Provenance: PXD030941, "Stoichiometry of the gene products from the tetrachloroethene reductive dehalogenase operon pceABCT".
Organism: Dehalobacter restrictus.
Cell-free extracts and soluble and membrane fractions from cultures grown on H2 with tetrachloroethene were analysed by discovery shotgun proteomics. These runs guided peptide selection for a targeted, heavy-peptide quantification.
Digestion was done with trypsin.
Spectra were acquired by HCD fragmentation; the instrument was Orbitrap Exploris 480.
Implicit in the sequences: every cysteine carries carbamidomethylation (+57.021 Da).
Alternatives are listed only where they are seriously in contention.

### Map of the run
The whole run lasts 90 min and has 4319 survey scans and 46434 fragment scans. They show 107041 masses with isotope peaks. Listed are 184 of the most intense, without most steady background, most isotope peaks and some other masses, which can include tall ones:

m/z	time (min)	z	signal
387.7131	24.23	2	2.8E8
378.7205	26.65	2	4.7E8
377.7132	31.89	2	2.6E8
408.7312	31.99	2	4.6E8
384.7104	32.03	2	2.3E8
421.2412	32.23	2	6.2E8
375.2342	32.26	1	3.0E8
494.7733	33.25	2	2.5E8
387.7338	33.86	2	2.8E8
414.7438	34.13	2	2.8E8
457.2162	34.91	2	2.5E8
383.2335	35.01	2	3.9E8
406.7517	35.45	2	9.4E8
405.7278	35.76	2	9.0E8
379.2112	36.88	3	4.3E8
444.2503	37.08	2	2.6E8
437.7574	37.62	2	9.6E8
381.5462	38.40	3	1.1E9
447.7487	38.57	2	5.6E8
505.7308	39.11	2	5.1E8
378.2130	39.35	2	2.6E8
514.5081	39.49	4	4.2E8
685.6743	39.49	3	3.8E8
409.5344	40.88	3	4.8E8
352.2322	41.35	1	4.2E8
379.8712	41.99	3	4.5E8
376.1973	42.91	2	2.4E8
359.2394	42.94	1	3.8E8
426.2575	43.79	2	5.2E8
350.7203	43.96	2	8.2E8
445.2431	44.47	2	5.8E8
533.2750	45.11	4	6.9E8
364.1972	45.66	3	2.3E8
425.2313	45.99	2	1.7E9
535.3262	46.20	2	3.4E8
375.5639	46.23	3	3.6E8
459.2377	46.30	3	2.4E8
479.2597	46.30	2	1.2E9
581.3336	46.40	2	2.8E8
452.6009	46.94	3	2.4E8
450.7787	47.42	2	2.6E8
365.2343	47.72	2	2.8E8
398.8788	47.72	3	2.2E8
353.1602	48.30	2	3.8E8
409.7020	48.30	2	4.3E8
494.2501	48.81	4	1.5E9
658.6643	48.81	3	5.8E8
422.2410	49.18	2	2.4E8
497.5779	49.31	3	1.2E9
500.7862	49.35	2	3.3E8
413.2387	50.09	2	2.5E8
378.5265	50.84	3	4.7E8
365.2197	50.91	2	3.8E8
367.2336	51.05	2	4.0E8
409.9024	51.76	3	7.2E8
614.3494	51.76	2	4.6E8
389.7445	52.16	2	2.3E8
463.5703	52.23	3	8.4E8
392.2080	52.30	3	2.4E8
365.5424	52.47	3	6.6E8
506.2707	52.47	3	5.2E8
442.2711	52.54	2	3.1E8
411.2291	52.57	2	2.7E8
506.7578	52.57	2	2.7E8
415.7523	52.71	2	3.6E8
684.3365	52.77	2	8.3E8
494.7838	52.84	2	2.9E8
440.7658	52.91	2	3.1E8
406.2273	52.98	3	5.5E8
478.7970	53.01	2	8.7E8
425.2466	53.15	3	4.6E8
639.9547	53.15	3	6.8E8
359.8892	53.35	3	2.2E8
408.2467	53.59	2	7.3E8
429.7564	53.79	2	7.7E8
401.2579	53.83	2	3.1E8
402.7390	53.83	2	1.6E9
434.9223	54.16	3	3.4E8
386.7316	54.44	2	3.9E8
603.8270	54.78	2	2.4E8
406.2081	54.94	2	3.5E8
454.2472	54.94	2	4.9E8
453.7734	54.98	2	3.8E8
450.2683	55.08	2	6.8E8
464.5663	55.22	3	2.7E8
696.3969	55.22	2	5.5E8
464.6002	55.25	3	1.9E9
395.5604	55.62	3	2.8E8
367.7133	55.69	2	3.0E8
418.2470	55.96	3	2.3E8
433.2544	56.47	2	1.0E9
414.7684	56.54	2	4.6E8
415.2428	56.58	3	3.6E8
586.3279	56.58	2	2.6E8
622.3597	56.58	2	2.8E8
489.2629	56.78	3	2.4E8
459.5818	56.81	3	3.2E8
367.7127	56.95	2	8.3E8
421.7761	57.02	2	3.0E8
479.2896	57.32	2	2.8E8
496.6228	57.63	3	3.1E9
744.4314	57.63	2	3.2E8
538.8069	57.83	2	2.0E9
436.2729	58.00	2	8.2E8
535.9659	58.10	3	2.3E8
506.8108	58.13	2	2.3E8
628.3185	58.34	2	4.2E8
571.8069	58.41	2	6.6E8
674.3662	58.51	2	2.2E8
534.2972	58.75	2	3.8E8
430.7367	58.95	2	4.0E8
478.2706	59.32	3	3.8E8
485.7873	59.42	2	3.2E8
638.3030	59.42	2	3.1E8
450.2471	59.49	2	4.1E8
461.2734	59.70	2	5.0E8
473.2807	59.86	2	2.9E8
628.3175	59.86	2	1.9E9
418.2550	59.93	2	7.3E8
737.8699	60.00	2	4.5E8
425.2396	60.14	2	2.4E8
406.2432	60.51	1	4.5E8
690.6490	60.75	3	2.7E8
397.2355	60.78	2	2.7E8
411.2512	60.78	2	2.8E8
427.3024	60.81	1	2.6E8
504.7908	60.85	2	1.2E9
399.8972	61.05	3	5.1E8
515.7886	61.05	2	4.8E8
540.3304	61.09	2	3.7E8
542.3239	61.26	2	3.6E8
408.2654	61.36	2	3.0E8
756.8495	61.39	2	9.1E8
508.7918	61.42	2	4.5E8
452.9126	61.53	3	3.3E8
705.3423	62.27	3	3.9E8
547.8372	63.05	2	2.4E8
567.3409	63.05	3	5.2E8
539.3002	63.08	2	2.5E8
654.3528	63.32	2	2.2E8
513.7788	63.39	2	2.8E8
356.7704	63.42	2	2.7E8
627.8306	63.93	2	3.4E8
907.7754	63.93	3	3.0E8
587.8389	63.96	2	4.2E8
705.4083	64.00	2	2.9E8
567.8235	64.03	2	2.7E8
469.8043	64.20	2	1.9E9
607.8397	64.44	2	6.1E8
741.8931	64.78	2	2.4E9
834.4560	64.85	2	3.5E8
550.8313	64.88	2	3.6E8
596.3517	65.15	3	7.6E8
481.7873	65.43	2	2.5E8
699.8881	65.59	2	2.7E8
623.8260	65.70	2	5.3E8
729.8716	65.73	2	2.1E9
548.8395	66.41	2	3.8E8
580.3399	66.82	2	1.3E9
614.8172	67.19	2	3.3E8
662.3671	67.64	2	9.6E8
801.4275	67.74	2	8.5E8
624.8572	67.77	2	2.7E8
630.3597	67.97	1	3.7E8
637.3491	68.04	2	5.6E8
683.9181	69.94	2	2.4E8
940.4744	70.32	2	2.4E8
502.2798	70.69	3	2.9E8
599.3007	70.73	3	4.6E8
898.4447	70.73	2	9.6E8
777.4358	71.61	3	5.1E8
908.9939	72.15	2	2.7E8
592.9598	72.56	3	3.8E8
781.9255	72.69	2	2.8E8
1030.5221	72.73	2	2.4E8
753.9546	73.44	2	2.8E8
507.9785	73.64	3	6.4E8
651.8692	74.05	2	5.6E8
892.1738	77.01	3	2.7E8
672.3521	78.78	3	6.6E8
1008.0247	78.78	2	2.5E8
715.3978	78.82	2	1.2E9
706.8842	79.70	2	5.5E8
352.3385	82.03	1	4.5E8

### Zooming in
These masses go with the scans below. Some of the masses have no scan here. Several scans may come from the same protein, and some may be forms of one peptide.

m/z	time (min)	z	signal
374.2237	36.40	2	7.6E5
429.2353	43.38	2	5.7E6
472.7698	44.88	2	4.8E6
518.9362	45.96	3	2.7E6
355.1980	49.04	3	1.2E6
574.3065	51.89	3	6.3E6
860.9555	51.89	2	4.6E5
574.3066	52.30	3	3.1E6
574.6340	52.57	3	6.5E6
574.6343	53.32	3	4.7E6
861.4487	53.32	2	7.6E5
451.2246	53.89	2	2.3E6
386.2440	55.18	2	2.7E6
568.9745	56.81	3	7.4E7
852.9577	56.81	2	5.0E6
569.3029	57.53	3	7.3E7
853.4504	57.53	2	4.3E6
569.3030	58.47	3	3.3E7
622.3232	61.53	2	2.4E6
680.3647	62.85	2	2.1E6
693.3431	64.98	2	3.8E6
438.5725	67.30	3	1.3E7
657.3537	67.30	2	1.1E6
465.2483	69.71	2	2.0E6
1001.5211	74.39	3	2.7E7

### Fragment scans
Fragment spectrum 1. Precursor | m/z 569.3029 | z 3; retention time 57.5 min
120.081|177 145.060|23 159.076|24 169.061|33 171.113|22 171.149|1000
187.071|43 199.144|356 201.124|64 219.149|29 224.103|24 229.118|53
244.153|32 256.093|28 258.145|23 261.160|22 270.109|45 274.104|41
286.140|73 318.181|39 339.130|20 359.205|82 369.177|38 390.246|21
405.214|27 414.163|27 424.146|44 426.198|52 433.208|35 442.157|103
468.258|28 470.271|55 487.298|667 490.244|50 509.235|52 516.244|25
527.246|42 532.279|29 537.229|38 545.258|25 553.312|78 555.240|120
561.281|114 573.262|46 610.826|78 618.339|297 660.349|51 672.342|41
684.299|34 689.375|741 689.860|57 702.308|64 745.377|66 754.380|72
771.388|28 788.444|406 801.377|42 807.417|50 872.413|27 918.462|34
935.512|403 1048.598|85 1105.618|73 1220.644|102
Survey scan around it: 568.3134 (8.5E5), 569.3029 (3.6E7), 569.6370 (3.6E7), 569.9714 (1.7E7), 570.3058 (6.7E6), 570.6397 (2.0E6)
Peaks accounted for: 390.246 y3 +SRK, 487.298 y4 +P, 244.153 y4 2+, 618.339 y5 +M, 689.375 y6 +A, 788.444 y7 +V, 935.512 y8 +F, 468.258 y8 2+, 1048.598 y9 +L, 1105.618 y10 +G, 553.312 y10 2+, 1220.644 y11 +N(+0.98), 610.826 y11 2+, 689.860 y13 2+ +GT, 754.380 y14 2+ +E, 199.144 b2 +VV, 771.388 b8, 918.462 b9 +F, 470.271 y4-NH3, 745.377 y14-H2O 2+, 171.149 a2, 159.076 int(GT), 169.061 int(EG-H2O), 171.113 int(GL), 187.071 int(EG), 201.124 int(VE-CO), 229.118 int(VE), 256.093 int(GTN(+0.98)-H2O), 261.160 int(LF), 274.104 int(GTN(+0.98)), 286.140 int(VEG), 318.181 int(GLF), 433.208 int(N(+0.98)GLF), 120.081 imm. F
Candidate sequences: {"VVEGTN(+0.98)GLFVAMPSRK": "99%"}

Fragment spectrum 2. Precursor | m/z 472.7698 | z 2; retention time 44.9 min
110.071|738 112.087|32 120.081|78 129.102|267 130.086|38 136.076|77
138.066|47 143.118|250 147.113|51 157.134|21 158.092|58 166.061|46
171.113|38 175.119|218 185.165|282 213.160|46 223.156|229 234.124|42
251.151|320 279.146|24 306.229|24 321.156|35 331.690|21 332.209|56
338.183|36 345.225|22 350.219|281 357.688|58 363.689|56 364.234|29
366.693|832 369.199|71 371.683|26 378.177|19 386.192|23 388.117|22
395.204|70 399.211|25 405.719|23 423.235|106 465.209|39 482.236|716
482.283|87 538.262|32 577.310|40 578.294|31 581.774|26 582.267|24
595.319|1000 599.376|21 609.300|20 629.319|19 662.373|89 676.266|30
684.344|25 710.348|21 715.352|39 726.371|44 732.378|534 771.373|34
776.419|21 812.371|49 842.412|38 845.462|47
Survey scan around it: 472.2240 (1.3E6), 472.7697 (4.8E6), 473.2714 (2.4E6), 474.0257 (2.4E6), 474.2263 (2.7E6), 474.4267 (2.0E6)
Peaks accounted for: 175.119 y1 +R, 338.183 y2 +Y, 395.204 y3 +G, 482.236 y4 +S, 595.319 y5 +L, 732.378 y6 +H, 366.693 y6 2+, 845.462 y7 +L, 423.235 y7 2+, 213.160 b2 +VL, 350.219 b3 +H, 158.092 y1-NH3, 321.156 y2-NH3, 378.177 y3-NH3, 465.209 y4-NH3, 577.310 y5-H2O, 578.294 y5-NH3, 715.352 y6-NH3, 357.688 y6-H2O 2+, 332.209 b3-H2O, 185.165 a2, 223.156 int(LH-CO), 251.151 int(LH), 364.234 int(LHL), 110.071 imm. H, 112.087 imm. R-NH3, 136.076 imm. Y
Candidate sequences: {"VLHLSGYR": "99%"}
From: Phosphoglycerate mutase (GQ588_08400, A0A857DIU6)
Probable co-eluting peptide: GLQEM(+15.99)NPM(+15.99)LGHR, charge 3, m/z 472.22; its peaks: 171.113 b2, 369.199 y3, 482.283 y4, 629.319 y5, 726.371 y6

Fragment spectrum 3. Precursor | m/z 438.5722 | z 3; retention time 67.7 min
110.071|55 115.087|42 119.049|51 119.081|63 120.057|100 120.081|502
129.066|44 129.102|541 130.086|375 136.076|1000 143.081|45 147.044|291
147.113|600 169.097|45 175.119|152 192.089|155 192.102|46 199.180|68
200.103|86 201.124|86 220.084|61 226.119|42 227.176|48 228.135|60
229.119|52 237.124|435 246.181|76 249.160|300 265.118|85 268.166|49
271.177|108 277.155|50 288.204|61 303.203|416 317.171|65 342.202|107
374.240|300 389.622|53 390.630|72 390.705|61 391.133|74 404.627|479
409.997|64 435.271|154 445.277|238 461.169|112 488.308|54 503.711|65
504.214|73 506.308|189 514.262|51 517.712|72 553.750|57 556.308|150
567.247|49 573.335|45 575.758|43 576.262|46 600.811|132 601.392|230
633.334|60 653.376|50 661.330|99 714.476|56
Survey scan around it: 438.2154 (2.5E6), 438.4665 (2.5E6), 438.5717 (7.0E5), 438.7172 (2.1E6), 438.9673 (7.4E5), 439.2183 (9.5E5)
Peaks accounted for: 175.119 y1 +R, 288.204 y2 +L, 435.271 y3 +F, 506.308 y4 +A, 653.376 y5 +F, 600.811 y9 2+, 229.119 b2 +ID, 514.262 b4 +RE, 661.330 b5 +F, 271.177 y2-NH3, 201.124 a2, 633.334 a5, 120.081 imm. F
Candidate sequences: {"IDREFFAFLR": "99%"}
From: Phosphoglycerate mutase (GQ588_08400, A0A857DIU6)

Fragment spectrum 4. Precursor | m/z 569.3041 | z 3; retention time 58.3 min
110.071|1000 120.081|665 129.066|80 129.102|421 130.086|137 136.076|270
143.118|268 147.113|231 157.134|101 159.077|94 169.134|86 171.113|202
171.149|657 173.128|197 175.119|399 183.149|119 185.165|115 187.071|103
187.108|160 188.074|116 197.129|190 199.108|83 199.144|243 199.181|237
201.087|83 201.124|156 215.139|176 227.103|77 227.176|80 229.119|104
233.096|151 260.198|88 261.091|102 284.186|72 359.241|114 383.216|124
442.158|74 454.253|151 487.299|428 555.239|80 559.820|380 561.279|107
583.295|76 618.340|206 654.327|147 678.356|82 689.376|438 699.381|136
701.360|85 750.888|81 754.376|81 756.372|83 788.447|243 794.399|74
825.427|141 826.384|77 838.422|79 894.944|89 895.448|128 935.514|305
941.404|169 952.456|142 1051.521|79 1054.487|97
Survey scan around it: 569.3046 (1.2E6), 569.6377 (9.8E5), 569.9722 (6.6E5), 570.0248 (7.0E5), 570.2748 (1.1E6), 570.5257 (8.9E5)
Same precursor as scan 1. The peaks in common include scan 1's b2, y4, y5, y6, y7, y8 and y14 2+.
Peaks accounted for: 147.113 y1 +K, 487.299 y4 +PSR, 618.340 y5 +M, 689.376 y6 +A, 788.447 y7 +V, 935.514 y8 +F, 754.376 y14 2+, 199.144 b2 +VV, 129.102 y1-H2O, 130.086 y1-NH3, 171.149 a2, 120.081 imm. F
Candidate sequences: {"VVEGTN(+0.98)GLFVAMPSRK": "85%"}

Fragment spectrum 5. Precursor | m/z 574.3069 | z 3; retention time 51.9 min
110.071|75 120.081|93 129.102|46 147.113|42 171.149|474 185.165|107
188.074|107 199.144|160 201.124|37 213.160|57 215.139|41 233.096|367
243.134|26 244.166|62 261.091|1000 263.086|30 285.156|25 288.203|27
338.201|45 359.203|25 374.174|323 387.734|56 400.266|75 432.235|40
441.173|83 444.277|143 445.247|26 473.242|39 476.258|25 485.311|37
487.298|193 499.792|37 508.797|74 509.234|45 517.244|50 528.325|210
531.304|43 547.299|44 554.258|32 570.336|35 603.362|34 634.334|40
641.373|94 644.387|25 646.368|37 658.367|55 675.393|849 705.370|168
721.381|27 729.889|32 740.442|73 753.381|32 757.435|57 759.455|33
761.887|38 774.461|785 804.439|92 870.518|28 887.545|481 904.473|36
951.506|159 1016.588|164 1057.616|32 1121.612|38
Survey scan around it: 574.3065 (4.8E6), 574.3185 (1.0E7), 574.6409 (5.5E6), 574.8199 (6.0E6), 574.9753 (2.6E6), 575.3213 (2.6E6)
Against scan 4, this peptide measures about 15.01 Da heavier. The peaks in common include scan 4's b2, y1 and y4. Shifted by that mass, divided by the ion's charge: scan 4's y14 2+ to 761.887.
Peaks accounted for: 147.113 y1 +K, 487.298 y4 +PSR, 634.334 y5 +M(+15.99), 705.370 y6 +A, 804.439 y7 +V, 951.506 y8 +F, 476.258 y8 2+, 1121.612 y10 +GL, 761.887 y14 2+, 199.144 b2 +VV, 129.102 y1-H2O, 570.336 y5-CH4SO, 641.373 y6-CH4SO, 740.442 y7-CH4SO, 1057.616 y10-CH4SO, 729.889 y14-CH4SO 2+, 753.381 b8-NH3, 171.149 a2, 120.081 imm. F
Candidate sequences: {"VVEGTNGLFVAM(+15.99)PSRK": "99%"}
Probable co-eluting peptide: MEIVFQRPK, charge 2, m/z 574.32; its peaks: 244.166 y2, 261.091 b2, 374.174 b3, 400.266 y3, 473.242 b4, 528.325 y4, 675.393 y5, 774.461 y6, 887.545 y7, 904.473 b7, 1016.588 y8

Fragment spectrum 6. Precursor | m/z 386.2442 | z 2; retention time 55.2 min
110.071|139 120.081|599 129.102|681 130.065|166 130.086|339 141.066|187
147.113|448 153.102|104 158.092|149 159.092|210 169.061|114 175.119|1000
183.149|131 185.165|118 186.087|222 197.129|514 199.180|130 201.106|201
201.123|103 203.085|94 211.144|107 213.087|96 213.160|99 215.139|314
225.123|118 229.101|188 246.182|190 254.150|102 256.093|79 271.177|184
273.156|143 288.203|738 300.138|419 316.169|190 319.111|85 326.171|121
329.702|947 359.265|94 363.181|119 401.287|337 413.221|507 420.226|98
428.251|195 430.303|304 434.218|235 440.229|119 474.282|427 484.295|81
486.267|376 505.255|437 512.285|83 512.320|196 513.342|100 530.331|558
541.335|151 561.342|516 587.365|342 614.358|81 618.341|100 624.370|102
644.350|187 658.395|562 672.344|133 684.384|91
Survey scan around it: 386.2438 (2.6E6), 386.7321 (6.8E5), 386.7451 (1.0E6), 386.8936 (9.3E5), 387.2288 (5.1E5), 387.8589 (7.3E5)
Peaks accounted for: 147.113 y1 +K, 246.182 y2 +V, 359.265 y3 +L, 430.303 y4 +A, 561.342 y5 +M, 658.395 y6 +P, 329.702 y6 2+, 211.144 b2 +LP, 413.221 b4 +MA, 129.102 y1-H2O, 130.086 y1-NH3, 183.149 a2, 300.138 int(PMA), 316.169 int(MAL)
Candidate sequences: {"LPMALVK": "50%", "LPMAIVK": "50%"}
The sequence fits with Ile and with Leu.
Probable co-eluting peptide: KADIIIAAMGR, charge 3, m/z 386.89; its peaks: 175.119 y1, 363.181 y3, 428.251 b4, 434.218 y4, 505.255 y5, 541.335 b5, 618.341 y6

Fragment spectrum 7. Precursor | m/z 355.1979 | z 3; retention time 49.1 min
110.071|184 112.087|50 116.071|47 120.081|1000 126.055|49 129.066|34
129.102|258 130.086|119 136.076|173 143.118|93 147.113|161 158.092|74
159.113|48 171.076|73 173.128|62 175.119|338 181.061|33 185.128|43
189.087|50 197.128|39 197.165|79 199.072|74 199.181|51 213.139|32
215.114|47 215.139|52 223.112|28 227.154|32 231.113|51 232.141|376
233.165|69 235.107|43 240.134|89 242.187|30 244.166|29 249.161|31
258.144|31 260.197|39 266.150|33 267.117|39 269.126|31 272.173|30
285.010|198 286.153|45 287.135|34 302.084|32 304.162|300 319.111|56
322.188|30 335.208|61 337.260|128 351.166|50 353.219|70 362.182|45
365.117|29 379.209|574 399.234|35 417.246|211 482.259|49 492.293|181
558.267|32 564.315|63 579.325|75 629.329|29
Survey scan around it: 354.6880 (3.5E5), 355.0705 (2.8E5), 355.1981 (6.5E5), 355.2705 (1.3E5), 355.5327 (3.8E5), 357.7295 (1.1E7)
Peaks accounted for: 175.119 y1 +R, 304.162 y2 +E, 417.246 y3 +I, 564.315 y4 +F, 258.144 b2 +EK, 158.092 y1-NH3, 286.153 y2-H2O, 287.135 y2-NH3, 399.234 y3-H2O, 240.134 b2-H2O, 353.219 b3-H2O, 482.259 b4-H2O, 629.329 b5-H2O, 112.087 imm. R-NH3, 120.081 imm. F
Candidate sequences: {"EKIEFIER": "95%"}
From: Phosphoglycerate mutase (GQ588_08400, A0A857DIU6)

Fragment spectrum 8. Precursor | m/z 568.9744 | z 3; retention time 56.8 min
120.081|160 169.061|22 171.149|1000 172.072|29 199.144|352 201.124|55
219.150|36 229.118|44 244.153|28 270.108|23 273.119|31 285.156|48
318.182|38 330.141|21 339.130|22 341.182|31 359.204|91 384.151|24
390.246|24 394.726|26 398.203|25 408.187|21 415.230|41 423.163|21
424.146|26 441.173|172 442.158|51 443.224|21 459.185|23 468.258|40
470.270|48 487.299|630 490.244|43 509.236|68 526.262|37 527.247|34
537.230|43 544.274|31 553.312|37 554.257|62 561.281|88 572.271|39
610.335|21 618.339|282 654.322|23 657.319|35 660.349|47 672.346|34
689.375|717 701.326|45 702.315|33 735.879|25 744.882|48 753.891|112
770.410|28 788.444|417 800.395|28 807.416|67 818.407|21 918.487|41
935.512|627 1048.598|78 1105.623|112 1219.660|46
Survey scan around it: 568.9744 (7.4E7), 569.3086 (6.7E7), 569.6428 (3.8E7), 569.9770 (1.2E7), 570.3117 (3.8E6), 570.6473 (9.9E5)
Relative to scan 1, the neutral mass is about 0.99 Da lighter. Recurring here: scan 1's y5, y6, y7, y8, y8 2+, y9, y10 and y10 2+. Moved by the same mass, divided by the ion's charge: that scan's b8 to 770.410, y11 to 1219.660, y11 2+ to 610.335, y14 2+ to 753.891.
Peaks accounted for: 390.246 y3 +SRK, 487.299 y4 +P, 244.153 y4 2+, 618.339 y5 +M, 689.375 y6 +A, 788.444 y7 +V, 394.726 y7 2+, 935.512 y8 +F, 468.258 y8 2+, 1048.598 y9 +L, 1105.623 y10 +G, 553.312 y10 2+, 1219.660 y11 +N, 610.335 y11 2+, 753.891 y14 2+ +EGT, 199.144 b2 +VV, 657.319 b7, 770.410 b8 +L, 470.270 y4-NH3, 672.346 y6-NH3, 918.487 y8-NH3, 744.882 y14-H2O 2+, 171.149 a2, 172.072 int(NG), 201.124 int(VE-CO), 229.118 int(VE), 273.119 int(GTN), 285.156 int(NGL), 318.182 int(GLF), 330.141 int(GTNG), 120.081 imm. F
Candidate sequences: {"VVEGTNGLFVAMPSRK": "99%"}

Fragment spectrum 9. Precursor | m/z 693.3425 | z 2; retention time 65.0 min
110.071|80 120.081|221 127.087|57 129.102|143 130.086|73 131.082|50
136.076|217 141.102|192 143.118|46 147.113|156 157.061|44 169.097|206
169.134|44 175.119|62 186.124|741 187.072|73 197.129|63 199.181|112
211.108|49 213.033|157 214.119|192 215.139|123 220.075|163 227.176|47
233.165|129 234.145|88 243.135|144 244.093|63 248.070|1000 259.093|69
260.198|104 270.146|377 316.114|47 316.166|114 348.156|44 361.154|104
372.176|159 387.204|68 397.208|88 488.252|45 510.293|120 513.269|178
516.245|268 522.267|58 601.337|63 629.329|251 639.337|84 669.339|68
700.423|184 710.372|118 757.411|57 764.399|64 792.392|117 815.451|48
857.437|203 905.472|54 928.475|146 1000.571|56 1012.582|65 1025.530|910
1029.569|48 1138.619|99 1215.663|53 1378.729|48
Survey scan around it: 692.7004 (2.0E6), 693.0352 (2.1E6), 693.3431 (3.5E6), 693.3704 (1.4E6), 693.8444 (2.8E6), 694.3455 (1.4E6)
Peaks accounted for: 147.113 y1 +K, 234.145 y2 +S, 397.208 y3 +Y, 510.293 y4 +L, 639.337 y5 +E, 710.372 y6 +A, 857.437 y7 +F, 928.475 y8 +A, 1025.530 y9 +P, 513.269 y9 2+, 1138.619 y10 +L, 248.070 b2 +SC, 361.154 b3 +L, 129.102 y1-H2O, 130.086 y1-NH3, 220.075 a2, 141.102 int(PA-CO), 169.097 int(PA), 215.139 int(EL-CO), 243.135 int(EL), 316.166 int(PAF), 348.156 int(FAE), 387.204 int(PAFA), 516.245 int(PAFAE), 629.329 int(PAFAEL), 120.081 imm. F, 136.076 imm. Y
Candidate sequences: {"SCLPAFAELYSK": "99%"}
From: Phosphoglycerate mutase (GQ588_08400, A0A857DIU6)
Probable co-eluting peptide: NVLEEIYNTGKDPETIIK, charge 3, m/z 692.70; its peaks: 214.119 b2, 260.198 y2, 700.423 y6, 815.451 y7, 1000.571 y9, 1215.663 y11, 1378.729 y12

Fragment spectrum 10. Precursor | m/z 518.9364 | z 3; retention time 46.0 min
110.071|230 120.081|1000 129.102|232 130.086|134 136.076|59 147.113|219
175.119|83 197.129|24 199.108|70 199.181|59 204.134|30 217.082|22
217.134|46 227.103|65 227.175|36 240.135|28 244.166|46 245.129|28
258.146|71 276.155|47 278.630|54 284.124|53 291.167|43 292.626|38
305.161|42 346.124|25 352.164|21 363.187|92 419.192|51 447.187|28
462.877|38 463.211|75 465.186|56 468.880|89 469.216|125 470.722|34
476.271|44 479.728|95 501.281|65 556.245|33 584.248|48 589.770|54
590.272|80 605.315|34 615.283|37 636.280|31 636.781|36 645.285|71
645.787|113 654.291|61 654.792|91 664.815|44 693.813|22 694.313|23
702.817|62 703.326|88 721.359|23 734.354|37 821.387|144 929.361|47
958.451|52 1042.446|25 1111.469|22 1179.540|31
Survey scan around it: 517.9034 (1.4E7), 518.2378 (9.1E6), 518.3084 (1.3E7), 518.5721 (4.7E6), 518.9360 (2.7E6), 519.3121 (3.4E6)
Peaks accounted for: 147.113 y1 +K, 204.134 y2 +G, 291.167 y3 +S, 615.283 y12 2+, 664.815 y13 2+ +V, 721.359 y14 2+ +L, 227.175 b2 +IL, 129.102 y1-H2O, 130.086 y1-NH3, 199.181 a2, 110.071 imm. H
Candidate sequences: {"ILVCADHATSPVSGK": "90%"}
From: Phosphoglycerate mutase (GQ588_08400, A0A857DIU6)

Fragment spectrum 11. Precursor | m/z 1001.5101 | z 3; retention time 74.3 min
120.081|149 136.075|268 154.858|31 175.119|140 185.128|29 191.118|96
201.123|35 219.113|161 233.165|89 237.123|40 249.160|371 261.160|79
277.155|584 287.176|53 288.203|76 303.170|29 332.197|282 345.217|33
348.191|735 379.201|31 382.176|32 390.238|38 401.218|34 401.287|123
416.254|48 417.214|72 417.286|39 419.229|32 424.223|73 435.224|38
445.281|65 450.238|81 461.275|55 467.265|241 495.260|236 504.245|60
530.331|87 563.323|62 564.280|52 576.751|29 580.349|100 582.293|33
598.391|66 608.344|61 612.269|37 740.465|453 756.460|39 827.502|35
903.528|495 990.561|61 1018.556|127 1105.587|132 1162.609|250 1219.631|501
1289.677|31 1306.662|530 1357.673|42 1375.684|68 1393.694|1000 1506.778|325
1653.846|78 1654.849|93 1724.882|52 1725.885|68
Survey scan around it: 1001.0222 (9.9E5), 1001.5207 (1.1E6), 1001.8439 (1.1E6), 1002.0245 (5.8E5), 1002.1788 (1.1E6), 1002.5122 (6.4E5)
Peaks accounted for: 598.391 y5, 756.460 y7 +SA, 827.502 y8 +A, 990.561 y9 +Y, 237.123 a2, 120.081 imm. F, 136.075 imm. Y
Candidate sequences: {"TYPPHEFLGGDSDALLADIYASAPILQK": "60%"}
From: Phosphoglycerate mutase (GQ588_08400, A0A857DIU6), if the peptide is right
Probable co-eluting peptide: YLAFLSSGGSDYPIELLR, charge 2, m/z 1001.02; its peaks: 175.119 y1, 277.155 b2, 288.203 y2, 348.191 b3, 401.287 y3, 495.260 b4, 530.331 y4, 608.344 b5, 740.465 y6, 903.528 y7, 1018.556 y8, 1105.587 y9, 1162.609 y10, 1219.631 y11, 1306.662 y12, 1393.694 y13, 1506.778 y14, 1653.846 y15, 1724.882 y16

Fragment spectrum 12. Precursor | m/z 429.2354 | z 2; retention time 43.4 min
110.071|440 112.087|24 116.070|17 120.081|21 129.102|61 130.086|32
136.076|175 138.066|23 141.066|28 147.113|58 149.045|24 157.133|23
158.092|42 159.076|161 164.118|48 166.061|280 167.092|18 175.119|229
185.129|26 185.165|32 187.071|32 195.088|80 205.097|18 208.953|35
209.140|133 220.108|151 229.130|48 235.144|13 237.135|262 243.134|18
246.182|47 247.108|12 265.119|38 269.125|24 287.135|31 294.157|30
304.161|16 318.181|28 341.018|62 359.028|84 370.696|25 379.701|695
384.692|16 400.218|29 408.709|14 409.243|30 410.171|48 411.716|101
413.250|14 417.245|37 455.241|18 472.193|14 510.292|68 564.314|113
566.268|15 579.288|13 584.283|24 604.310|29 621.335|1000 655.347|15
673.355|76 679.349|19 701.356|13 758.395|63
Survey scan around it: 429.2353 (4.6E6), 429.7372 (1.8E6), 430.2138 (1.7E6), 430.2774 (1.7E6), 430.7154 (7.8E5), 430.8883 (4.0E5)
Peaks accounted for: 175.119 y1 +R, 304.161 y2 +E, 417.245 y3 +L, 564.314 y4 +F, 621.335 y5 +G, 758.395 y6 +H, 379.701 y6 2+, 237.135 b2 +VH, 294.157 b3 +G, 158.092 y1-NH3, 287.135 y2-NH3, 400.218 y3-NH3, 604.310 y5-NH3, 370.696 y6-H2O 2+, 209.140 a2, 167.092 int(HG-CO), 195.088 int(HG), 205.097 int(GF), 243.134 int(LE), 318.181 int(GFL), 455.241 int(HGFL), 110.071 imm. H, 112.087 imm. R-NH3, 120.081 imm. F
Candidate sequences: {"VHGFLER": "99%"}

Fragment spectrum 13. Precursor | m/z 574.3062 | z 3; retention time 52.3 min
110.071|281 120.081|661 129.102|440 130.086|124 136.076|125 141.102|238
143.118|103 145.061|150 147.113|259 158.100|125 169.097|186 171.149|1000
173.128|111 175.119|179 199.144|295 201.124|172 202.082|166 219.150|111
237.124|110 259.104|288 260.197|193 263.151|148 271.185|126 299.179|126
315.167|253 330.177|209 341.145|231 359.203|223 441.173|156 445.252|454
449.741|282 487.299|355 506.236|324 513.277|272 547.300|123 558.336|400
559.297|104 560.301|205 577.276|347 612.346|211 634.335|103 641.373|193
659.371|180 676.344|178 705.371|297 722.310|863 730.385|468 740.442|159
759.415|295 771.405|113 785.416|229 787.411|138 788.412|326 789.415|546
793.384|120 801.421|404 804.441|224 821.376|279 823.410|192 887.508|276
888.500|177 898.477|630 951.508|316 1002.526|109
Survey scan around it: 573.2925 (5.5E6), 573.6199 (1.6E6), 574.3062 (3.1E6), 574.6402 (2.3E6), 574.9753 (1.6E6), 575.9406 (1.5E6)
The same precursor as scan 5 and at about the same time. Recurring here: that scan's b2, y1, y4, y5, y6, y7 and y8.
Peaks accounted for: 147.113 y1 +K, 487.299 y4 +PSR, 634.335 y5 +M(+15.99), 705.371 y6 +A, 804.441 y7 +V, 951.508 y8 +F, 199.144 b2 +VV, 129.102 y1-H2O, 130.086 y1-NH3, 641.373 y6-CH4SO, 740.442 y7-CH4SO, 787.411 y7-NH3, 887.508 y8-CH4SO, 171.149 a2, 120.081 imm. F
Candidate sequences: {"VVEGTNGLFVAM(+15.99)PSRK": "90%"}

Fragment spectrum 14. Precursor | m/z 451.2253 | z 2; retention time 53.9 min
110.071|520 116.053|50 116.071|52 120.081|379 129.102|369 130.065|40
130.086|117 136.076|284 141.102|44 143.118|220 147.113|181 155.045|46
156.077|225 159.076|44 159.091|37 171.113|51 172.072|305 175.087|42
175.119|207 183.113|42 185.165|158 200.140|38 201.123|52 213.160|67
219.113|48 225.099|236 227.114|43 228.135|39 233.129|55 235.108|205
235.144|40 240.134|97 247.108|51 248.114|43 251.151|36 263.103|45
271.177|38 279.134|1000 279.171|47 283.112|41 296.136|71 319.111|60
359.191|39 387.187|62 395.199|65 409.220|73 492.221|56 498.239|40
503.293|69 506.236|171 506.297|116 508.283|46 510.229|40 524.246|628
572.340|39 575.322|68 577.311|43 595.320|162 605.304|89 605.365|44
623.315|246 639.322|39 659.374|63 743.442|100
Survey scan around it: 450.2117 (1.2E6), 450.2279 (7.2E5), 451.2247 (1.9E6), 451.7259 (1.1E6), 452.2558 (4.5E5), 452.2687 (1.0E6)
Peaks accounted for: 279.134 y2 +PY, 225.099 b2 +HS, 296.136 b3 +A, 409.220 b4 +L, 524.246 b5 +D, 623.315 b6 +V, 506.236 b5-H2O, 605.304 b6-H2O, 595.320 a6, 159.076 int(SA), 387.187 int(SALD), 110.071 imm. H, 136.076 imm. Y
Candidate sequences: {"HSALDVPY": "95%"}
From: Phosphoglycerate mutase (GQ588_08400, A0A857DIU6)

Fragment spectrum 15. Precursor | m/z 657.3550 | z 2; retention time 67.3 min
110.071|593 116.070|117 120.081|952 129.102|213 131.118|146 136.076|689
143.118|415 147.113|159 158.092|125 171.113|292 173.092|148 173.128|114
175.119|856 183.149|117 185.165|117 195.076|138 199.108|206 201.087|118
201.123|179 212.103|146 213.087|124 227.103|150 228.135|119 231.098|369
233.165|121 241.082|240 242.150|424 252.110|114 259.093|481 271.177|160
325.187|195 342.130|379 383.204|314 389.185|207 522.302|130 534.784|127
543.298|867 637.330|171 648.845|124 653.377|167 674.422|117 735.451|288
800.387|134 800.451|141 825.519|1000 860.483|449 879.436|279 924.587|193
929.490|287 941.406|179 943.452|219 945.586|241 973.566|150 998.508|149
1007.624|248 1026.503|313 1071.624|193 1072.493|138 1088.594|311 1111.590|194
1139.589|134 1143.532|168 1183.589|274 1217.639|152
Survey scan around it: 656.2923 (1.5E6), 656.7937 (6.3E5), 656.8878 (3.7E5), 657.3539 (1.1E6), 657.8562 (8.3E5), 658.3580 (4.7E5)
Peaks accounted for: 175.119 y1 +R, 653.377 y5, 800.451 y6 +F, 929.490 y7 +E, 543.298 y8 2+ +R, 879.436 b7, 1026.503 b8 +F, 1139.589 b9 +L, 158.092 y1-NH3, 271.177 y2-NH3, 534.784 y8-NH3 2+, 1183.589 y9-NH3, 201.123 a2, 998.508 a8, 1111.590 a9, 648.845 parent-NH3 2+, 120.081 imm. F
Candidate sequences: {"IDREFFAFLR": "99%"}
From: Phosphoglycerate mutase (GQ588_08400, A0A857DIU6)

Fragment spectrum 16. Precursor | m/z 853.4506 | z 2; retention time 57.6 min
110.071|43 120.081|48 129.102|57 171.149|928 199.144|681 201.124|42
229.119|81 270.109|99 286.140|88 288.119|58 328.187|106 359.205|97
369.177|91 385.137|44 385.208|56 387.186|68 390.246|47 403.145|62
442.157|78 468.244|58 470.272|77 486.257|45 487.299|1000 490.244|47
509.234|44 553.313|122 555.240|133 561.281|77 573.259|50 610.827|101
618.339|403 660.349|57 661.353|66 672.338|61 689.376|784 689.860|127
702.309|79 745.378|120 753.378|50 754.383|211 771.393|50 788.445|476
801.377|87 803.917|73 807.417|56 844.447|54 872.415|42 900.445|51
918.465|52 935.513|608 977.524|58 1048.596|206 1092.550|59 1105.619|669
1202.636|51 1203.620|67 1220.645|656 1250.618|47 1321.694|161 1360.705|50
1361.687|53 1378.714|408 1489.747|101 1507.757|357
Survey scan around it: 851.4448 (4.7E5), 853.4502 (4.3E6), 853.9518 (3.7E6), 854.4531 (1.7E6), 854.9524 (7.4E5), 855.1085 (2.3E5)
Same neutral mass as scan 1, at another charge and at about the same time. Recurring here: scan 1's y8, y9, y10, y10 2+, y11, y11 2+, y13 2+ and y14 2+.
Peaks accounted for: 390.246 y3 +SRK, 487.299 y4 +P, 618.339 y5 +M, 689.376 y6 +A, 788.445 y7 +V, 935.513 y8 +F, 1048.596 y9 +L, 1105.619 y10 +G, 553.313 y10 2+, 1220.645 y11 +N(+0.98), 610.827 y11 2+, 1321.694 y12 +T, 661.353 y12 2+, 1378.714 y13 +G, 689.860 y13 2+, 1507.757 y14 +E, 754.383 y14 2+, 803.917 y15 2+ +V, 199.144 b2 +VV, 328.187 b3 +E, 385.208 b4 +G, 486.257 b5 +T, 771.393 b8 +N(+0.98)GL, 918.465 b9 +F, 129.102 y1-H2O, 470.272 y4-NH3, 1202.636 y11-H2O, 1203.620 y11-NH3, 1360.705 y13-H2O, 1361.687 y13-NH3, 1489.747 y14-H2O, 745.378 y14-H2O 2+, 468.244 b5-H2O, 753.378 b8-H2O, 900.445 b9-H2O, 171.149 a2, 844.447 parent-H2O 2+, 201.124 int(VE-CO), 229.119 int(VE), 270.109 int(EGT-H2O), 286.140 int(VEG), 288.119 int(EGT), 387.186 int(VEGT), 403.145 int(EGTN(+0.98)), 120.081 imm. F
Candidate sequences: {"VVEGTN(+0.98)GLFVAMPSRK": "99%"}

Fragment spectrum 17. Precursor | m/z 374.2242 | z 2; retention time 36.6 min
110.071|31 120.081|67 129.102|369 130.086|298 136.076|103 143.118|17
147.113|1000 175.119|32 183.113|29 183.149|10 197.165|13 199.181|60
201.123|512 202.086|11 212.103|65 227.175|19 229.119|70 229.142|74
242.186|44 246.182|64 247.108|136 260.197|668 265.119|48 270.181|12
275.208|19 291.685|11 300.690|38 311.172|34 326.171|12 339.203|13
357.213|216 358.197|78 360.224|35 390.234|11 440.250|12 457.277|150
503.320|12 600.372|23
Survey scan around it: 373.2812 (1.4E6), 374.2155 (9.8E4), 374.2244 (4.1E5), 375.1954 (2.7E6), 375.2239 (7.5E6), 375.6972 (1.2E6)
Peaks accounted for: nothing assigned
Candidate sequences: unknown

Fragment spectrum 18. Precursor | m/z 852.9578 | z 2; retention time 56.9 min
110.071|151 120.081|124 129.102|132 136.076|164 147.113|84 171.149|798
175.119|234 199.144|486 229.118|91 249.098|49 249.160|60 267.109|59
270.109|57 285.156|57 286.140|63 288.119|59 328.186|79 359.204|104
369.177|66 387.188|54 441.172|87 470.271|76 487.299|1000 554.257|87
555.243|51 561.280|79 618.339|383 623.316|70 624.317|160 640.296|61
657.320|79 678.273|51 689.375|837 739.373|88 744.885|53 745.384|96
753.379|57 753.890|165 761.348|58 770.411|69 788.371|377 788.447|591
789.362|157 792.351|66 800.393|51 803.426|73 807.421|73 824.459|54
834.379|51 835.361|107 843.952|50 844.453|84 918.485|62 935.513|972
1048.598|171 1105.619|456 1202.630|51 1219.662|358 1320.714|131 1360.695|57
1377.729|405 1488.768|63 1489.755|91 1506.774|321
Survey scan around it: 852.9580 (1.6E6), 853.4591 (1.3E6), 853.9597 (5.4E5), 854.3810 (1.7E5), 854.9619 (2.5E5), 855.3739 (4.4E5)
The same neutral mass as scan 8, at another charge and at about the same time. Recurring here: that scan's y5, y6, y7, y8, y9, y10, y11 and y14 2+.
Peaks accounted for: 147.113 y1 +K, 487.299 y4 +PSR, 618.339 y5 +M, 689.375 y6 +A, 788.447 y7 +V, 935.513 y8 +F, 1048.598 y9 +L, 1105.619 y10 +G, 1219.662 y11 +N, 1320.714 y12 +T, 1377.729 y13 +G, 1506.774 y14 +E, 753.890 y14 2+, 803.426 y15 2+ +V, 199.144 b2 +VV, 328.186 b3 +E, 657.320 b7, 770.411 b8 +L, 129.102 y1-H2O, 470.271 y4-NH3, 918.485 y8-NH3, 1202.630 y11-NH3, 1360.695 y13-NH3, 1488.768 y14-H2O, 1489.755 y14-NH3, 744.885 y14-H2O 2+, 745.384 y14-NH3 2+, 640.296 b7-NH3, 753.379 b8-NH3, 171.149 a2, 843.952 parent-H2O 2+, 844.453 parent-NH3 2+, 229.118 int(VE), 270.109 int(EGT-H2O), 285.156 int(NGL), 286.140 int(VEG), 288.119 int(EGT), 387.188 int(VEGT), 120.081 imm. F
Candidate sequences: {"VVEGTNGLFVAMPSRK": "99%"}

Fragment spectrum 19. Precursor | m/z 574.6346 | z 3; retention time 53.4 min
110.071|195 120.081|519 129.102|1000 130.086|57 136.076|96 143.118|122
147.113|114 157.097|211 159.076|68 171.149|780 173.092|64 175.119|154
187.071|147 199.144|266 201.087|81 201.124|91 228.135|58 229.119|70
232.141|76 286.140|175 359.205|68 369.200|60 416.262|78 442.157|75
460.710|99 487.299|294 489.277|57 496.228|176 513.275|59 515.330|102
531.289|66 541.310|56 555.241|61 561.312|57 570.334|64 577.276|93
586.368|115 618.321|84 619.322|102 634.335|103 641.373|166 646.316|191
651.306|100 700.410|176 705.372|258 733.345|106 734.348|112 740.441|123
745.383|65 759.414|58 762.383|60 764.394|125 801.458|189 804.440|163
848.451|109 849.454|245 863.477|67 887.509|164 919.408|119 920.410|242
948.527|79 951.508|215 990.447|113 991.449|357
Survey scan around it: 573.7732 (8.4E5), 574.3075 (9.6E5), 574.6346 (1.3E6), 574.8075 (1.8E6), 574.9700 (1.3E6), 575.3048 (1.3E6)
Compared with scan 5, the neutral mass is about 0.98 Da heavier. The peaks in common include that scan's b2, y1, y4, y5, y6, y7 and y8. Moved by the same mass, divided by the ion's charge: that scan's y14 2+ to 762.383.
Peaks accounted for: 147.113 y1 +K, 487.299 y4 +PSR, 634.335 y5 +M(+15.99), 705.372 y6 +A, 804.440 y7 +V, 951.508 y8 +F, 561.312 y10 2+ +GL, 762.383 y14 2+, 199.144 b2 +VV, 129.102 y1-H2O, 130.086 y1-NH3, 570.334 y5-CH4SO, 641.373 y6-CH4SO, 740.441 y7-CH4SO, 887.509 y8-CH4SO, 171.149 a2, 286.140 int(VEG), 120.081 imm. F
Candidate sequences: {"VVEGTN(+0.98)GLFVAM(+15.99)PSRK": "85%"}

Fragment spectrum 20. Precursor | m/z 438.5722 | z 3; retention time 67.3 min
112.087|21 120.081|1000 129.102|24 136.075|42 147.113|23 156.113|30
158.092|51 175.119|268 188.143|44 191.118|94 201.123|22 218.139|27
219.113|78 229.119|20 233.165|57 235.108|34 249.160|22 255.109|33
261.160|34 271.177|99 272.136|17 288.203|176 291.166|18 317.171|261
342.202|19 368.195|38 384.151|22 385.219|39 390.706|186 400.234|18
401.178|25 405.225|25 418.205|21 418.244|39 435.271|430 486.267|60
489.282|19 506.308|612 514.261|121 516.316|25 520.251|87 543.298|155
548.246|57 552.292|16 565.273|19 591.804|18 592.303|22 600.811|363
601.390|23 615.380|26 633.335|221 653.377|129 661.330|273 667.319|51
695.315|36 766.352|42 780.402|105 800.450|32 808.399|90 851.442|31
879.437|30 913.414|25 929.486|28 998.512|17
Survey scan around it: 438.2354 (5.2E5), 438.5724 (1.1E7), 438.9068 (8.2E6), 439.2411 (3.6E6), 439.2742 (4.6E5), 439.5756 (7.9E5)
Same precursor as scan 3 and at about the same time. The peaks in common include scan 3's b4, b5, y1, y2, y3, y4, y5 and y9 2+.
Peaks accounted for: 175.119 y1 +R, 288.203 y2 +L, 435.271 y3 +F, 218.139 y3 2+, 506.308 y4 +A, 653.377 y5 +F, 800.450 y6 +F, 929.486 y7 +E, 543.298 y8 2+ +R, 600.811 y9 2+ +D, 229.119 b2 +ID, 385.219 b3 +R, 514.261 b4 +E, 661.330 b5 +F, 808.399 b6 +F, 879.437 b7 +A, 158.092 y1-NH3, 271.177 y2-NH3, 418.244 y3-NH3, 489.282 y4-NH3, 591.804 y9-H2O 2+, 592.303 y9-NH3 2+, 368.195 b3-NH3, 201.123 a2, 486.267 a4, 633.335 a5, 780.402 a6, 851.442 a7, 191.118 int(FA-CO), 219.113 int(FA), 233.165 int(FL-CO), 261.160 int(FL), 272.136 int(DR), 401.178 int(DRE), 548.246 int(DREF), 112.087 imm. R-NH3, 120.081 imm. F
Candidate sequences: {"IDREFFAFLR": "99%"}
From: Phosphoglycerate mutase (GQ588_08400, A0A857DIU6)

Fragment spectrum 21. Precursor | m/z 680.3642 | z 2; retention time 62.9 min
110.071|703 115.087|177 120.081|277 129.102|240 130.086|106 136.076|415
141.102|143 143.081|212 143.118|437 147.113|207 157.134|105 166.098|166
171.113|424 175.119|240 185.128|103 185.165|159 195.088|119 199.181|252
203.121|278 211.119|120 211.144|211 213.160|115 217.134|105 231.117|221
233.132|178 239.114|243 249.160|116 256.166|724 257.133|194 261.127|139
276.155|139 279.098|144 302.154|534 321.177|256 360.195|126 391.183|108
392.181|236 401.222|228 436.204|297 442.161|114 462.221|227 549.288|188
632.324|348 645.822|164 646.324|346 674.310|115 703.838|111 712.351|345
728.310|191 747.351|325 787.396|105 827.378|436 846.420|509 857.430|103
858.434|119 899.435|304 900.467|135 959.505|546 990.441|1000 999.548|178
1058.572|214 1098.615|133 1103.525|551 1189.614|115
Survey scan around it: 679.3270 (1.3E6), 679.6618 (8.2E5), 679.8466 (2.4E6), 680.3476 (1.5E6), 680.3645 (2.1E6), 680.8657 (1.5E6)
Peaks accounted for: 147.113 y1 +K, 276.155 y2 +E, 391.183 y3 +D, 462.221 y4 +A, 632.324 y6 +GL, 747.351 y7 +D, 846.420 y8 +V, 959.505 y9 +I, 1058.572 y10 +V, 1189.614 y11 +M, 171.113 b2 +AV, 302.154 b3 +M, 401.222 b4 +V, 129.102 y1-H2O, 130.086 y1-NH3, 143.118 a2
Candidate sequences: {"AVMVIVDGLADEK": "99%"}
From: Phosphoglycerate mutase (GQ588_08400, A0A857DIU6)
Probable co-eluting peptide: AAILYDYLDSSK, charge 2, m/z 679.85; its peaks: 143.081 b2, 256.166 b3, 321.177 y3, 436.204 y4, 549.288 y5, 712.351 y6, 827.378 y7, 990.441 y8, 1103.525 y9

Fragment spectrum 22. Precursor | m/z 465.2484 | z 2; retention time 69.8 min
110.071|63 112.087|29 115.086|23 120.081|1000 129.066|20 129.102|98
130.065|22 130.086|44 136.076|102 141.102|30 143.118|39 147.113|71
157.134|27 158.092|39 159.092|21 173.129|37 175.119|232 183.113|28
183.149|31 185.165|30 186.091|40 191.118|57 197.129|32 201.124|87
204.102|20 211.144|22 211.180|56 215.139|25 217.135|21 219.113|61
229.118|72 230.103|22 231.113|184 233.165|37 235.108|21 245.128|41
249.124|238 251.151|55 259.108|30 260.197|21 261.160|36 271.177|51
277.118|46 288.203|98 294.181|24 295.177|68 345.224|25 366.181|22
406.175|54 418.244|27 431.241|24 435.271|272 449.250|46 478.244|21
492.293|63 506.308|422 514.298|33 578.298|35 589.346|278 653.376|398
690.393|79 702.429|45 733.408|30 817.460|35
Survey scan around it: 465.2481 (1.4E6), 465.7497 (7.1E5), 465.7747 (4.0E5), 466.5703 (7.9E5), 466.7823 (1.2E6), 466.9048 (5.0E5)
Relative to scan 3, this peptide measures about 384.21 Da lighter. Shared peaks include scan 3's y1, y2, y3, y4 and y5. Shifted by that mass: scan 3's b5 to 277.118 (b2 here).
Peaks accounted for: 175.119 y1 +R, 288.203 y2 +L, 435.271 y3 +F, 506.308 y4 +A, 653.376 y5 +F, 277.118 b2 +EF, 158.092 y1-NH3, 271.177 y2-NH3, 418.244 y3-NH3, 259.108 b2-H2O, 406.175 b3-H2O, 249.124 a2, 191.118 int(FA-CO), 219.113 int(FA), 233.165 int(FL-CO), 261.160 int(FL), 366.181 int(FFA), 112.087 imm. R-NH3, 120.081 imm. F
Candidate sequences: {"EFFAFLR": "95%"}
From: Phosphoglycerate mutase (GQ588_08400, A0A857DIU6)

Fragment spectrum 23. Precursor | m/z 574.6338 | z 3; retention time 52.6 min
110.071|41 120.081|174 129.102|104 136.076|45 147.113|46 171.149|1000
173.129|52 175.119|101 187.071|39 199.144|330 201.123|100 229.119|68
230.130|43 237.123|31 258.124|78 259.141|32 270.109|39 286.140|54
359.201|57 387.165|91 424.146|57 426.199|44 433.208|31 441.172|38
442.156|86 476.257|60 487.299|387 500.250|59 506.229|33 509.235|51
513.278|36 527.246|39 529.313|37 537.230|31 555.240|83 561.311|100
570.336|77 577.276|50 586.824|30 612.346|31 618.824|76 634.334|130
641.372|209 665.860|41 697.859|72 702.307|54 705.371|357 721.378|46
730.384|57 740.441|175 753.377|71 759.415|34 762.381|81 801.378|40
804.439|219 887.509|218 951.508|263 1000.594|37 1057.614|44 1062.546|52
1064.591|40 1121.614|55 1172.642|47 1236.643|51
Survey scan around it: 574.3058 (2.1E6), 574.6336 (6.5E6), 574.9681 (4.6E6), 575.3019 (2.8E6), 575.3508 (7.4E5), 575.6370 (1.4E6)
Same precursor as scan 19. Shared peaks include scan 19's y1, y4, y5, y6, y7, y8, y10 2+ and y14 2+.
Peaks accounted for: 147.113 y1 +K, 487.299 y4 +PSR, 634.334 y5 +M(+15.99), 705.371 y6 +A, 804.439 y7 +V, 951.508 y8 +F, 476.257 y8 2+, 1064.591 y9 +L, 1121.614 y10 +G, 561.311 y10 2+, 1236.643 y11 +N(+0.98), 618.824 y11 2+, 697.859 y13 2+ +GT, 762.381 y14 2+ +E, 199.144 b2 +VV, 129.102 y1-H2O, 570.336 y5-CH4SO, 641.372 y6-CH4SO, 740.441 y7-CH4SO, 887.509 y8-CH4SO, 1000.594 y9-CH4SO, 1057.614 y10-CH4SO, 529.313 y10-CH4SO 2+, 1172.642 y11-CH4SO, 586.824 y11-CH4SO 2+, 665.860 y13-CH4SO 2+, 730.384 y14-CH4SO 2+, 753.377 b8-H2O, 171.149 a2, 187.071 int(EG), 201.123 int(VE-CO), 229.119 int(VE), 286.140 int(VEG), 433.208 int(N(+0.98)GLF), 120.081 imm. F
Candidate sequences: {"VVEGTN(+0.98)GLFVAM(+15.99)PSRK": "99%"}

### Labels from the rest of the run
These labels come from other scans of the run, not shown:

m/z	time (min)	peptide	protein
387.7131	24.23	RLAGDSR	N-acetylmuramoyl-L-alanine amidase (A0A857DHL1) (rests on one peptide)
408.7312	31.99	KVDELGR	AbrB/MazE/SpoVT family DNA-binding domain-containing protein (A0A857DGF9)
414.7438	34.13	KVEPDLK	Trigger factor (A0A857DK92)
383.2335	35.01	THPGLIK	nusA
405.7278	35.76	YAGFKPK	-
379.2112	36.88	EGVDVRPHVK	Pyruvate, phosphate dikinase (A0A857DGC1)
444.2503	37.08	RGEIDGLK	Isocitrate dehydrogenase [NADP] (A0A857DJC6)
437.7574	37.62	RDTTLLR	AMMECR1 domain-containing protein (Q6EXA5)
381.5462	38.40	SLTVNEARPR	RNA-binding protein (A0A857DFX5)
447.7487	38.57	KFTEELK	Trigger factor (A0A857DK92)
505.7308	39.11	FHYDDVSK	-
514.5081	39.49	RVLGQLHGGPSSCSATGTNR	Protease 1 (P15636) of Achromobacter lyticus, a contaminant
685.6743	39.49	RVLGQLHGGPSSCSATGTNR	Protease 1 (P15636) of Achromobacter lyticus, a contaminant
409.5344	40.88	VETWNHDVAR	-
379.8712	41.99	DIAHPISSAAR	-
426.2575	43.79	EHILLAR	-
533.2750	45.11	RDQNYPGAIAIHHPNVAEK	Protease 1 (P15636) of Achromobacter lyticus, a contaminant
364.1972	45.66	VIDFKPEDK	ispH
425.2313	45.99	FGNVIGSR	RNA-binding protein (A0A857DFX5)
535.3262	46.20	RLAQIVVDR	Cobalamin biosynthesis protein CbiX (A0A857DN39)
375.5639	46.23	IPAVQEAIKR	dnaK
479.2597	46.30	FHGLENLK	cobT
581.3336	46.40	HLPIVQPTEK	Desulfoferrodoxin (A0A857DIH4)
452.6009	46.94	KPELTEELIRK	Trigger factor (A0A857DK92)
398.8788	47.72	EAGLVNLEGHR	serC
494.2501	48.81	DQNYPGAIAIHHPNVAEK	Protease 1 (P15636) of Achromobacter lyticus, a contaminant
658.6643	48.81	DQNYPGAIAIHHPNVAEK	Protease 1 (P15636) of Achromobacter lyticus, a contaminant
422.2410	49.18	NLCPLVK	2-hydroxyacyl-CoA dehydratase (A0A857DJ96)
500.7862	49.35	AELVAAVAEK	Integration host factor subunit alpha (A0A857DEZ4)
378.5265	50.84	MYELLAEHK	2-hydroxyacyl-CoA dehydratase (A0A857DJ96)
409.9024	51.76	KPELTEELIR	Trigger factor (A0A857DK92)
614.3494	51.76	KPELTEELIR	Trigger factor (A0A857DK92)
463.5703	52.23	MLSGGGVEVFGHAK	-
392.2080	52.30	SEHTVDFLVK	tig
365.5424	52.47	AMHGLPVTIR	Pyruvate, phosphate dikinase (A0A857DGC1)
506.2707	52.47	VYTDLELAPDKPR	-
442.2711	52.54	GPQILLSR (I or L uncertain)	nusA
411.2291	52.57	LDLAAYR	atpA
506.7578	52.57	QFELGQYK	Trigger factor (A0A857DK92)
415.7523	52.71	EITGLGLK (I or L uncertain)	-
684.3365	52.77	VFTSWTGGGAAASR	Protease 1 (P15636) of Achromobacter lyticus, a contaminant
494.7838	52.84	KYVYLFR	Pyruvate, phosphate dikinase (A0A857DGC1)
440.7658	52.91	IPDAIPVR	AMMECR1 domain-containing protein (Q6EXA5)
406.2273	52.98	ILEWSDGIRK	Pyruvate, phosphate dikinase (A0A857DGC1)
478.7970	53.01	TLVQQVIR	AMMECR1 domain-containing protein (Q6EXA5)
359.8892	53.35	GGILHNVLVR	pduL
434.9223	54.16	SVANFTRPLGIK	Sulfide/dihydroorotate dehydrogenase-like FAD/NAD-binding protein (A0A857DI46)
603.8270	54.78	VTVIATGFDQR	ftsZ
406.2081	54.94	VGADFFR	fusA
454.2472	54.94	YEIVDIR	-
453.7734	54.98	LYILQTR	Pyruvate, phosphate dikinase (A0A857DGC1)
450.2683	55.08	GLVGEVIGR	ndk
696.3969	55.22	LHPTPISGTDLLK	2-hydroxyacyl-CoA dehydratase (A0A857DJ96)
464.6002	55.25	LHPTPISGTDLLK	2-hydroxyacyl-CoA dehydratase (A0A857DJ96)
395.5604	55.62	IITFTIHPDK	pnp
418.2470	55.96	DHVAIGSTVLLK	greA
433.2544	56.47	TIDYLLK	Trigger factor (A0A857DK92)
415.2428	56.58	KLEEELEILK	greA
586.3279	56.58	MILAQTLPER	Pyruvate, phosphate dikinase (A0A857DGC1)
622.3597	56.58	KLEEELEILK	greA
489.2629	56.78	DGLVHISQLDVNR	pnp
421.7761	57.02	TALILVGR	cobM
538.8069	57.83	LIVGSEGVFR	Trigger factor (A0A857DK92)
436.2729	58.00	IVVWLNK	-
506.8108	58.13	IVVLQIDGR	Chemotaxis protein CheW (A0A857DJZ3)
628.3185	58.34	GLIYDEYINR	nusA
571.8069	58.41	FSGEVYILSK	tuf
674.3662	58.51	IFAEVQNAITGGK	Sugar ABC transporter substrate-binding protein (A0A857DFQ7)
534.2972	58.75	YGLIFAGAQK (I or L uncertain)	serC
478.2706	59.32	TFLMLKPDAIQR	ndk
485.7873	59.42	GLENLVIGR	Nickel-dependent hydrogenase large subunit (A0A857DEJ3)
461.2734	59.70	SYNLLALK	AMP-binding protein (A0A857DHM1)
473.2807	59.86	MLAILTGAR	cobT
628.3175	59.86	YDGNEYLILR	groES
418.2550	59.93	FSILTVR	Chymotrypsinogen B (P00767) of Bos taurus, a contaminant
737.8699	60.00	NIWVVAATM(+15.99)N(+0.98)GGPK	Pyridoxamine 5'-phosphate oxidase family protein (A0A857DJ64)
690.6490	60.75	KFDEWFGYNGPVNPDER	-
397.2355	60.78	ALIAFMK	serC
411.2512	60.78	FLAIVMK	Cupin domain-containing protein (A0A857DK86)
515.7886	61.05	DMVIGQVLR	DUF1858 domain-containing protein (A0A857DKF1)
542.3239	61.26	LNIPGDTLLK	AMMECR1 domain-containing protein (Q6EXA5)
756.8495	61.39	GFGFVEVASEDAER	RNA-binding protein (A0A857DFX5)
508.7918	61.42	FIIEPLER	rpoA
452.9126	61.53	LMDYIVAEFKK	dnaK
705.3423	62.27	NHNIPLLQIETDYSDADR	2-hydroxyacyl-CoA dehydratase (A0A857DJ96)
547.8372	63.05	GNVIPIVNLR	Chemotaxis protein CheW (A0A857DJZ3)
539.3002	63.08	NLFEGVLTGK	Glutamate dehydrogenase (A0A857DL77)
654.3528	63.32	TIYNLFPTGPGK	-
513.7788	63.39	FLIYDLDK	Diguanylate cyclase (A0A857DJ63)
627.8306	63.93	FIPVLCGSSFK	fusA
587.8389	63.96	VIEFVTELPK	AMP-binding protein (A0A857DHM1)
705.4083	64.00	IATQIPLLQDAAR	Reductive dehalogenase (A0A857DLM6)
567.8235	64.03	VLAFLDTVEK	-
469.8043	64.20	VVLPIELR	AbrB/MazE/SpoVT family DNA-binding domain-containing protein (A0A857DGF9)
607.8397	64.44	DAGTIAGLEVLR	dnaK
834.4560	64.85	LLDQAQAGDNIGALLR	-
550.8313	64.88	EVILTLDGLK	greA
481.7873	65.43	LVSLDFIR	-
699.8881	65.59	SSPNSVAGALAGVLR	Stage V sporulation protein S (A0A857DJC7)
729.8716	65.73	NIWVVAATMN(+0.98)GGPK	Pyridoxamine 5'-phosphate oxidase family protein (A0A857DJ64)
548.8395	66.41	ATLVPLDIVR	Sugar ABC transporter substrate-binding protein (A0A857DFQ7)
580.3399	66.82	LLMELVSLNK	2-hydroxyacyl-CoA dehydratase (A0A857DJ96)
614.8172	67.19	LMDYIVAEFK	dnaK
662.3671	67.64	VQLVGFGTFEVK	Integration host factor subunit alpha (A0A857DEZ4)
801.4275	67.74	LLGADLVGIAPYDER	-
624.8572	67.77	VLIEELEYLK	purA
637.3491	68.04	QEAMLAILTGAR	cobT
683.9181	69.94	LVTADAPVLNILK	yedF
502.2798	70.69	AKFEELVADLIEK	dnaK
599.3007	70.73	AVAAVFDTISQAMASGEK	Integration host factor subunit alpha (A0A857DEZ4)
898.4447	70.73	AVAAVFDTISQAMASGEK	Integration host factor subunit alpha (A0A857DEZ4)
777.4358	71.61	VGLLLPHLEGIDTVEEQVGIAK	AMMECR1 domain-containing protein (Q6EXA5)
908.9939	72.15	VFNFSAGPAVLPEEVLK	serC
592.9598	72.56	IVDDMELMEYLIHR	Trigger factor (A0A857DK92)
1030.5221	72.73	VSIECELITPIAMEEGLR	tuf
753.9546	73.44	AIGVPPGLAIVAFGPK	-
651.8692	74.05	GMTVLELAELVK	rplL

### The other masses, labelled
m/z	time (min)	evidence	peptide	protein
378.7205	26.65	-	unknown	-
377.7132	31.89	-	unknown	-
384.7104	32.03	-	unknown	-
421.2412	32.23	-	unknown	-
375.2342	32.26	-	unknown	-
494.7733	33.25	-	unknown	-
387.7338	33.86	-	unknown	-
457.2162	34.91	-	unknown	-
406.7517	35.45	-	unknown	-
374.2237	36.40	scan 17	unknown	-
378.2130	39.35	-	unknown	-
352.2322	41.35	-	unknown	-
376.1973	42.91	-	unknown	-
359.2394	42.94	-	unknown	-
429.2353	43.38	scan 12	VHGFLER	-
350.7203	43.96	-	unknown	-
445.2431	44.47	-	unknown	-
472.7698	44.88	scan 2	VLHLSGYR	Phosphoglycerate mutase (A0A857DIU6)
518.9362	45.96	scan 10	ILVCADHATSPVSGK	Phosphoglycerate mutase (A0A857DIU6)
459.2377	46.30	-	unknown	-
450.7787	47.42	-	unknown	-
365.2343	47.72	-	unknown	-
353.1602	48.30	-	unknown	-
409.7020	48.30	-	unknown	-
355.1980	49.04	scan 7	EKIEFIER	Phosphoglycerate mutase (A0A857DIU6)
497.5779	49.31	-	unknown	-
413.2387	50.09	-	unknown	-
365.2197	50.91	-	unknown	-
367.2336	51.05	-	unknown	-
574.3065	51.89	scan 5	VVEGTNGLFVAM(+15.99)PSRK	-
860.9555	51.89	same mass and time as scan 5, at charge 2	VVEGTNGLFVAM(+15.99)PSRK	-
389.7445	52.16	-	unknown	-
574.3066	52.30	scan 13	VVEGTNGLFVAM(+15.99)PSRK	-
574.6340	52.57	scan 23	VVEGTN(+0.98)GLFVAM(+15.99)PSRK	-
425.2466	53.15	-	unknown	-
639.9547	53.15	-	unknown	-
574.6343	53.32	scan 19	VVEGTN(+0.98)GLFVAM(+15.99)PSRK	-
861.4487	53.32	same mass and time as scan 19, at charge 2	VVEGTN(+0.98)GLFVAM(+15.99)PSRK	-
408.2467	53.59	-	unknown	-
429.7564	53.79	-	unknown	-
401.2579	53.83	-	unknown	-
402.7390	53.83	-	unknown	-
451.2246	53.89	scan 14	HSALDVPY	Phosphoglycerate mutase (A0A857DIU6)
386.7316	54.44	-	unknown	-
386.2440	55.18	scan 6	LPMALVK (I or L uncertain)	-
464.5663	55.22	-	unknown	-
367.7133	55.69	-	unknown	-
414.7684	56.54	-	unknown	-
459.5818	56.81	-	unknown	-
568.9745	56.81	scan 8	VVEGTNGLFVAMPSRK	-
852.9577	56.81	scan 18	VVEGTNGLFVAMPSRK	-
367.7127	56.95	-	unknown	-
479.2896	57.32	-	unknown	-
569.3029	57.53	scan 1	VVEGTN(+0.98)GLFVAMPSRK	-
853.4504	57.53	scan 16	VVEGTN(+0.98)GLFVAMPSRK	-
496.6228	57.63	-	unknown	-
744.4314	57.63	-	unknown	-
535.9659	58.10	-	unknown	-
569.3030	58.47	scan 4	VVEGTN(+0.98)GLFVAMPSRK	-
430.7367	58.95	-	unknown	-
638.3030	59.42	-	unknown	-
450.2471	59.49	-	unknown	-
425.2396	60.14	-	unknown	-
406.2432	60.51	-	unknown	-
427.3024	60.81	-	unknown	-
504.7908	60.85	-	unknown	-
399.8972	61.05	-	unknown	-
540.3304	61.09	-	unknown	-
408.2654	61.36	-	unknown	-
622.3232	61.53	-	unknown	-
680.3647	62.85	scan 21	AVMVIVDGLADEK	Phosphoglycerate mutase (A0A857DIU6)
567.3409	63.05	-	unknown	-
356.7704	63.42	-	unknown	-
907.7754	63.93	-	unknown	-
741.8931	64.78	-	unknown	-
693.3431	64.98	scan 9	SCLPAFAELYSK	Phosphoglycerate mutase (A0A857DIU6)
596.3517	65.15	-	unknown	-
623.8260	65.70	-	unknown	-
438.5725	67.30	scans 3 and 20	IDREFFAFLR	Phosphoglycerate mutase (A0A857DIU6)
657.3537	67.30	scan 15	IDREFFAFLR	Phosphoglycerate mutase (A0A857DIU6)
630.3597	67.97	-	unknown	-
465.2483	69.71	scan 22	EFFAFLR	Phosphoglycerate mutase (A0A857DIU6)
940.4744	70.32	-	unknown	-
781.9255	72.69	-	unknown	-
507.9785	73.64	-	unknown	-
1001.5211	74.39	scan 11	TYPPHEFLGGDSDALLADIYASAPILQK (uncertain)	Phosphoglycerate mutase (A0A857DIU6), if the peptide is right
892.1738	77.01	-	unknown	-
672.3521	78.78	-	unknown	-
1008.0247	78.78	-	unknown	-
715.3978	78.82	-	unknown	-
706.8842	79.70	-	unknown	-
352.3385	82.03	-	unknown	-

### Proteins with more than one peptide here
- Scans 2, 3, 7, 9, 10, 14, 15, 20, 21 and 22: 8 peptides of Phosphoglycerate mutase (GQ588_08400, A0A857DIU6). These scans cover residues 3-15, 136-143, 217-228, 299-316 and 325-347 of its 373 residues. Scan 11 may belong here too.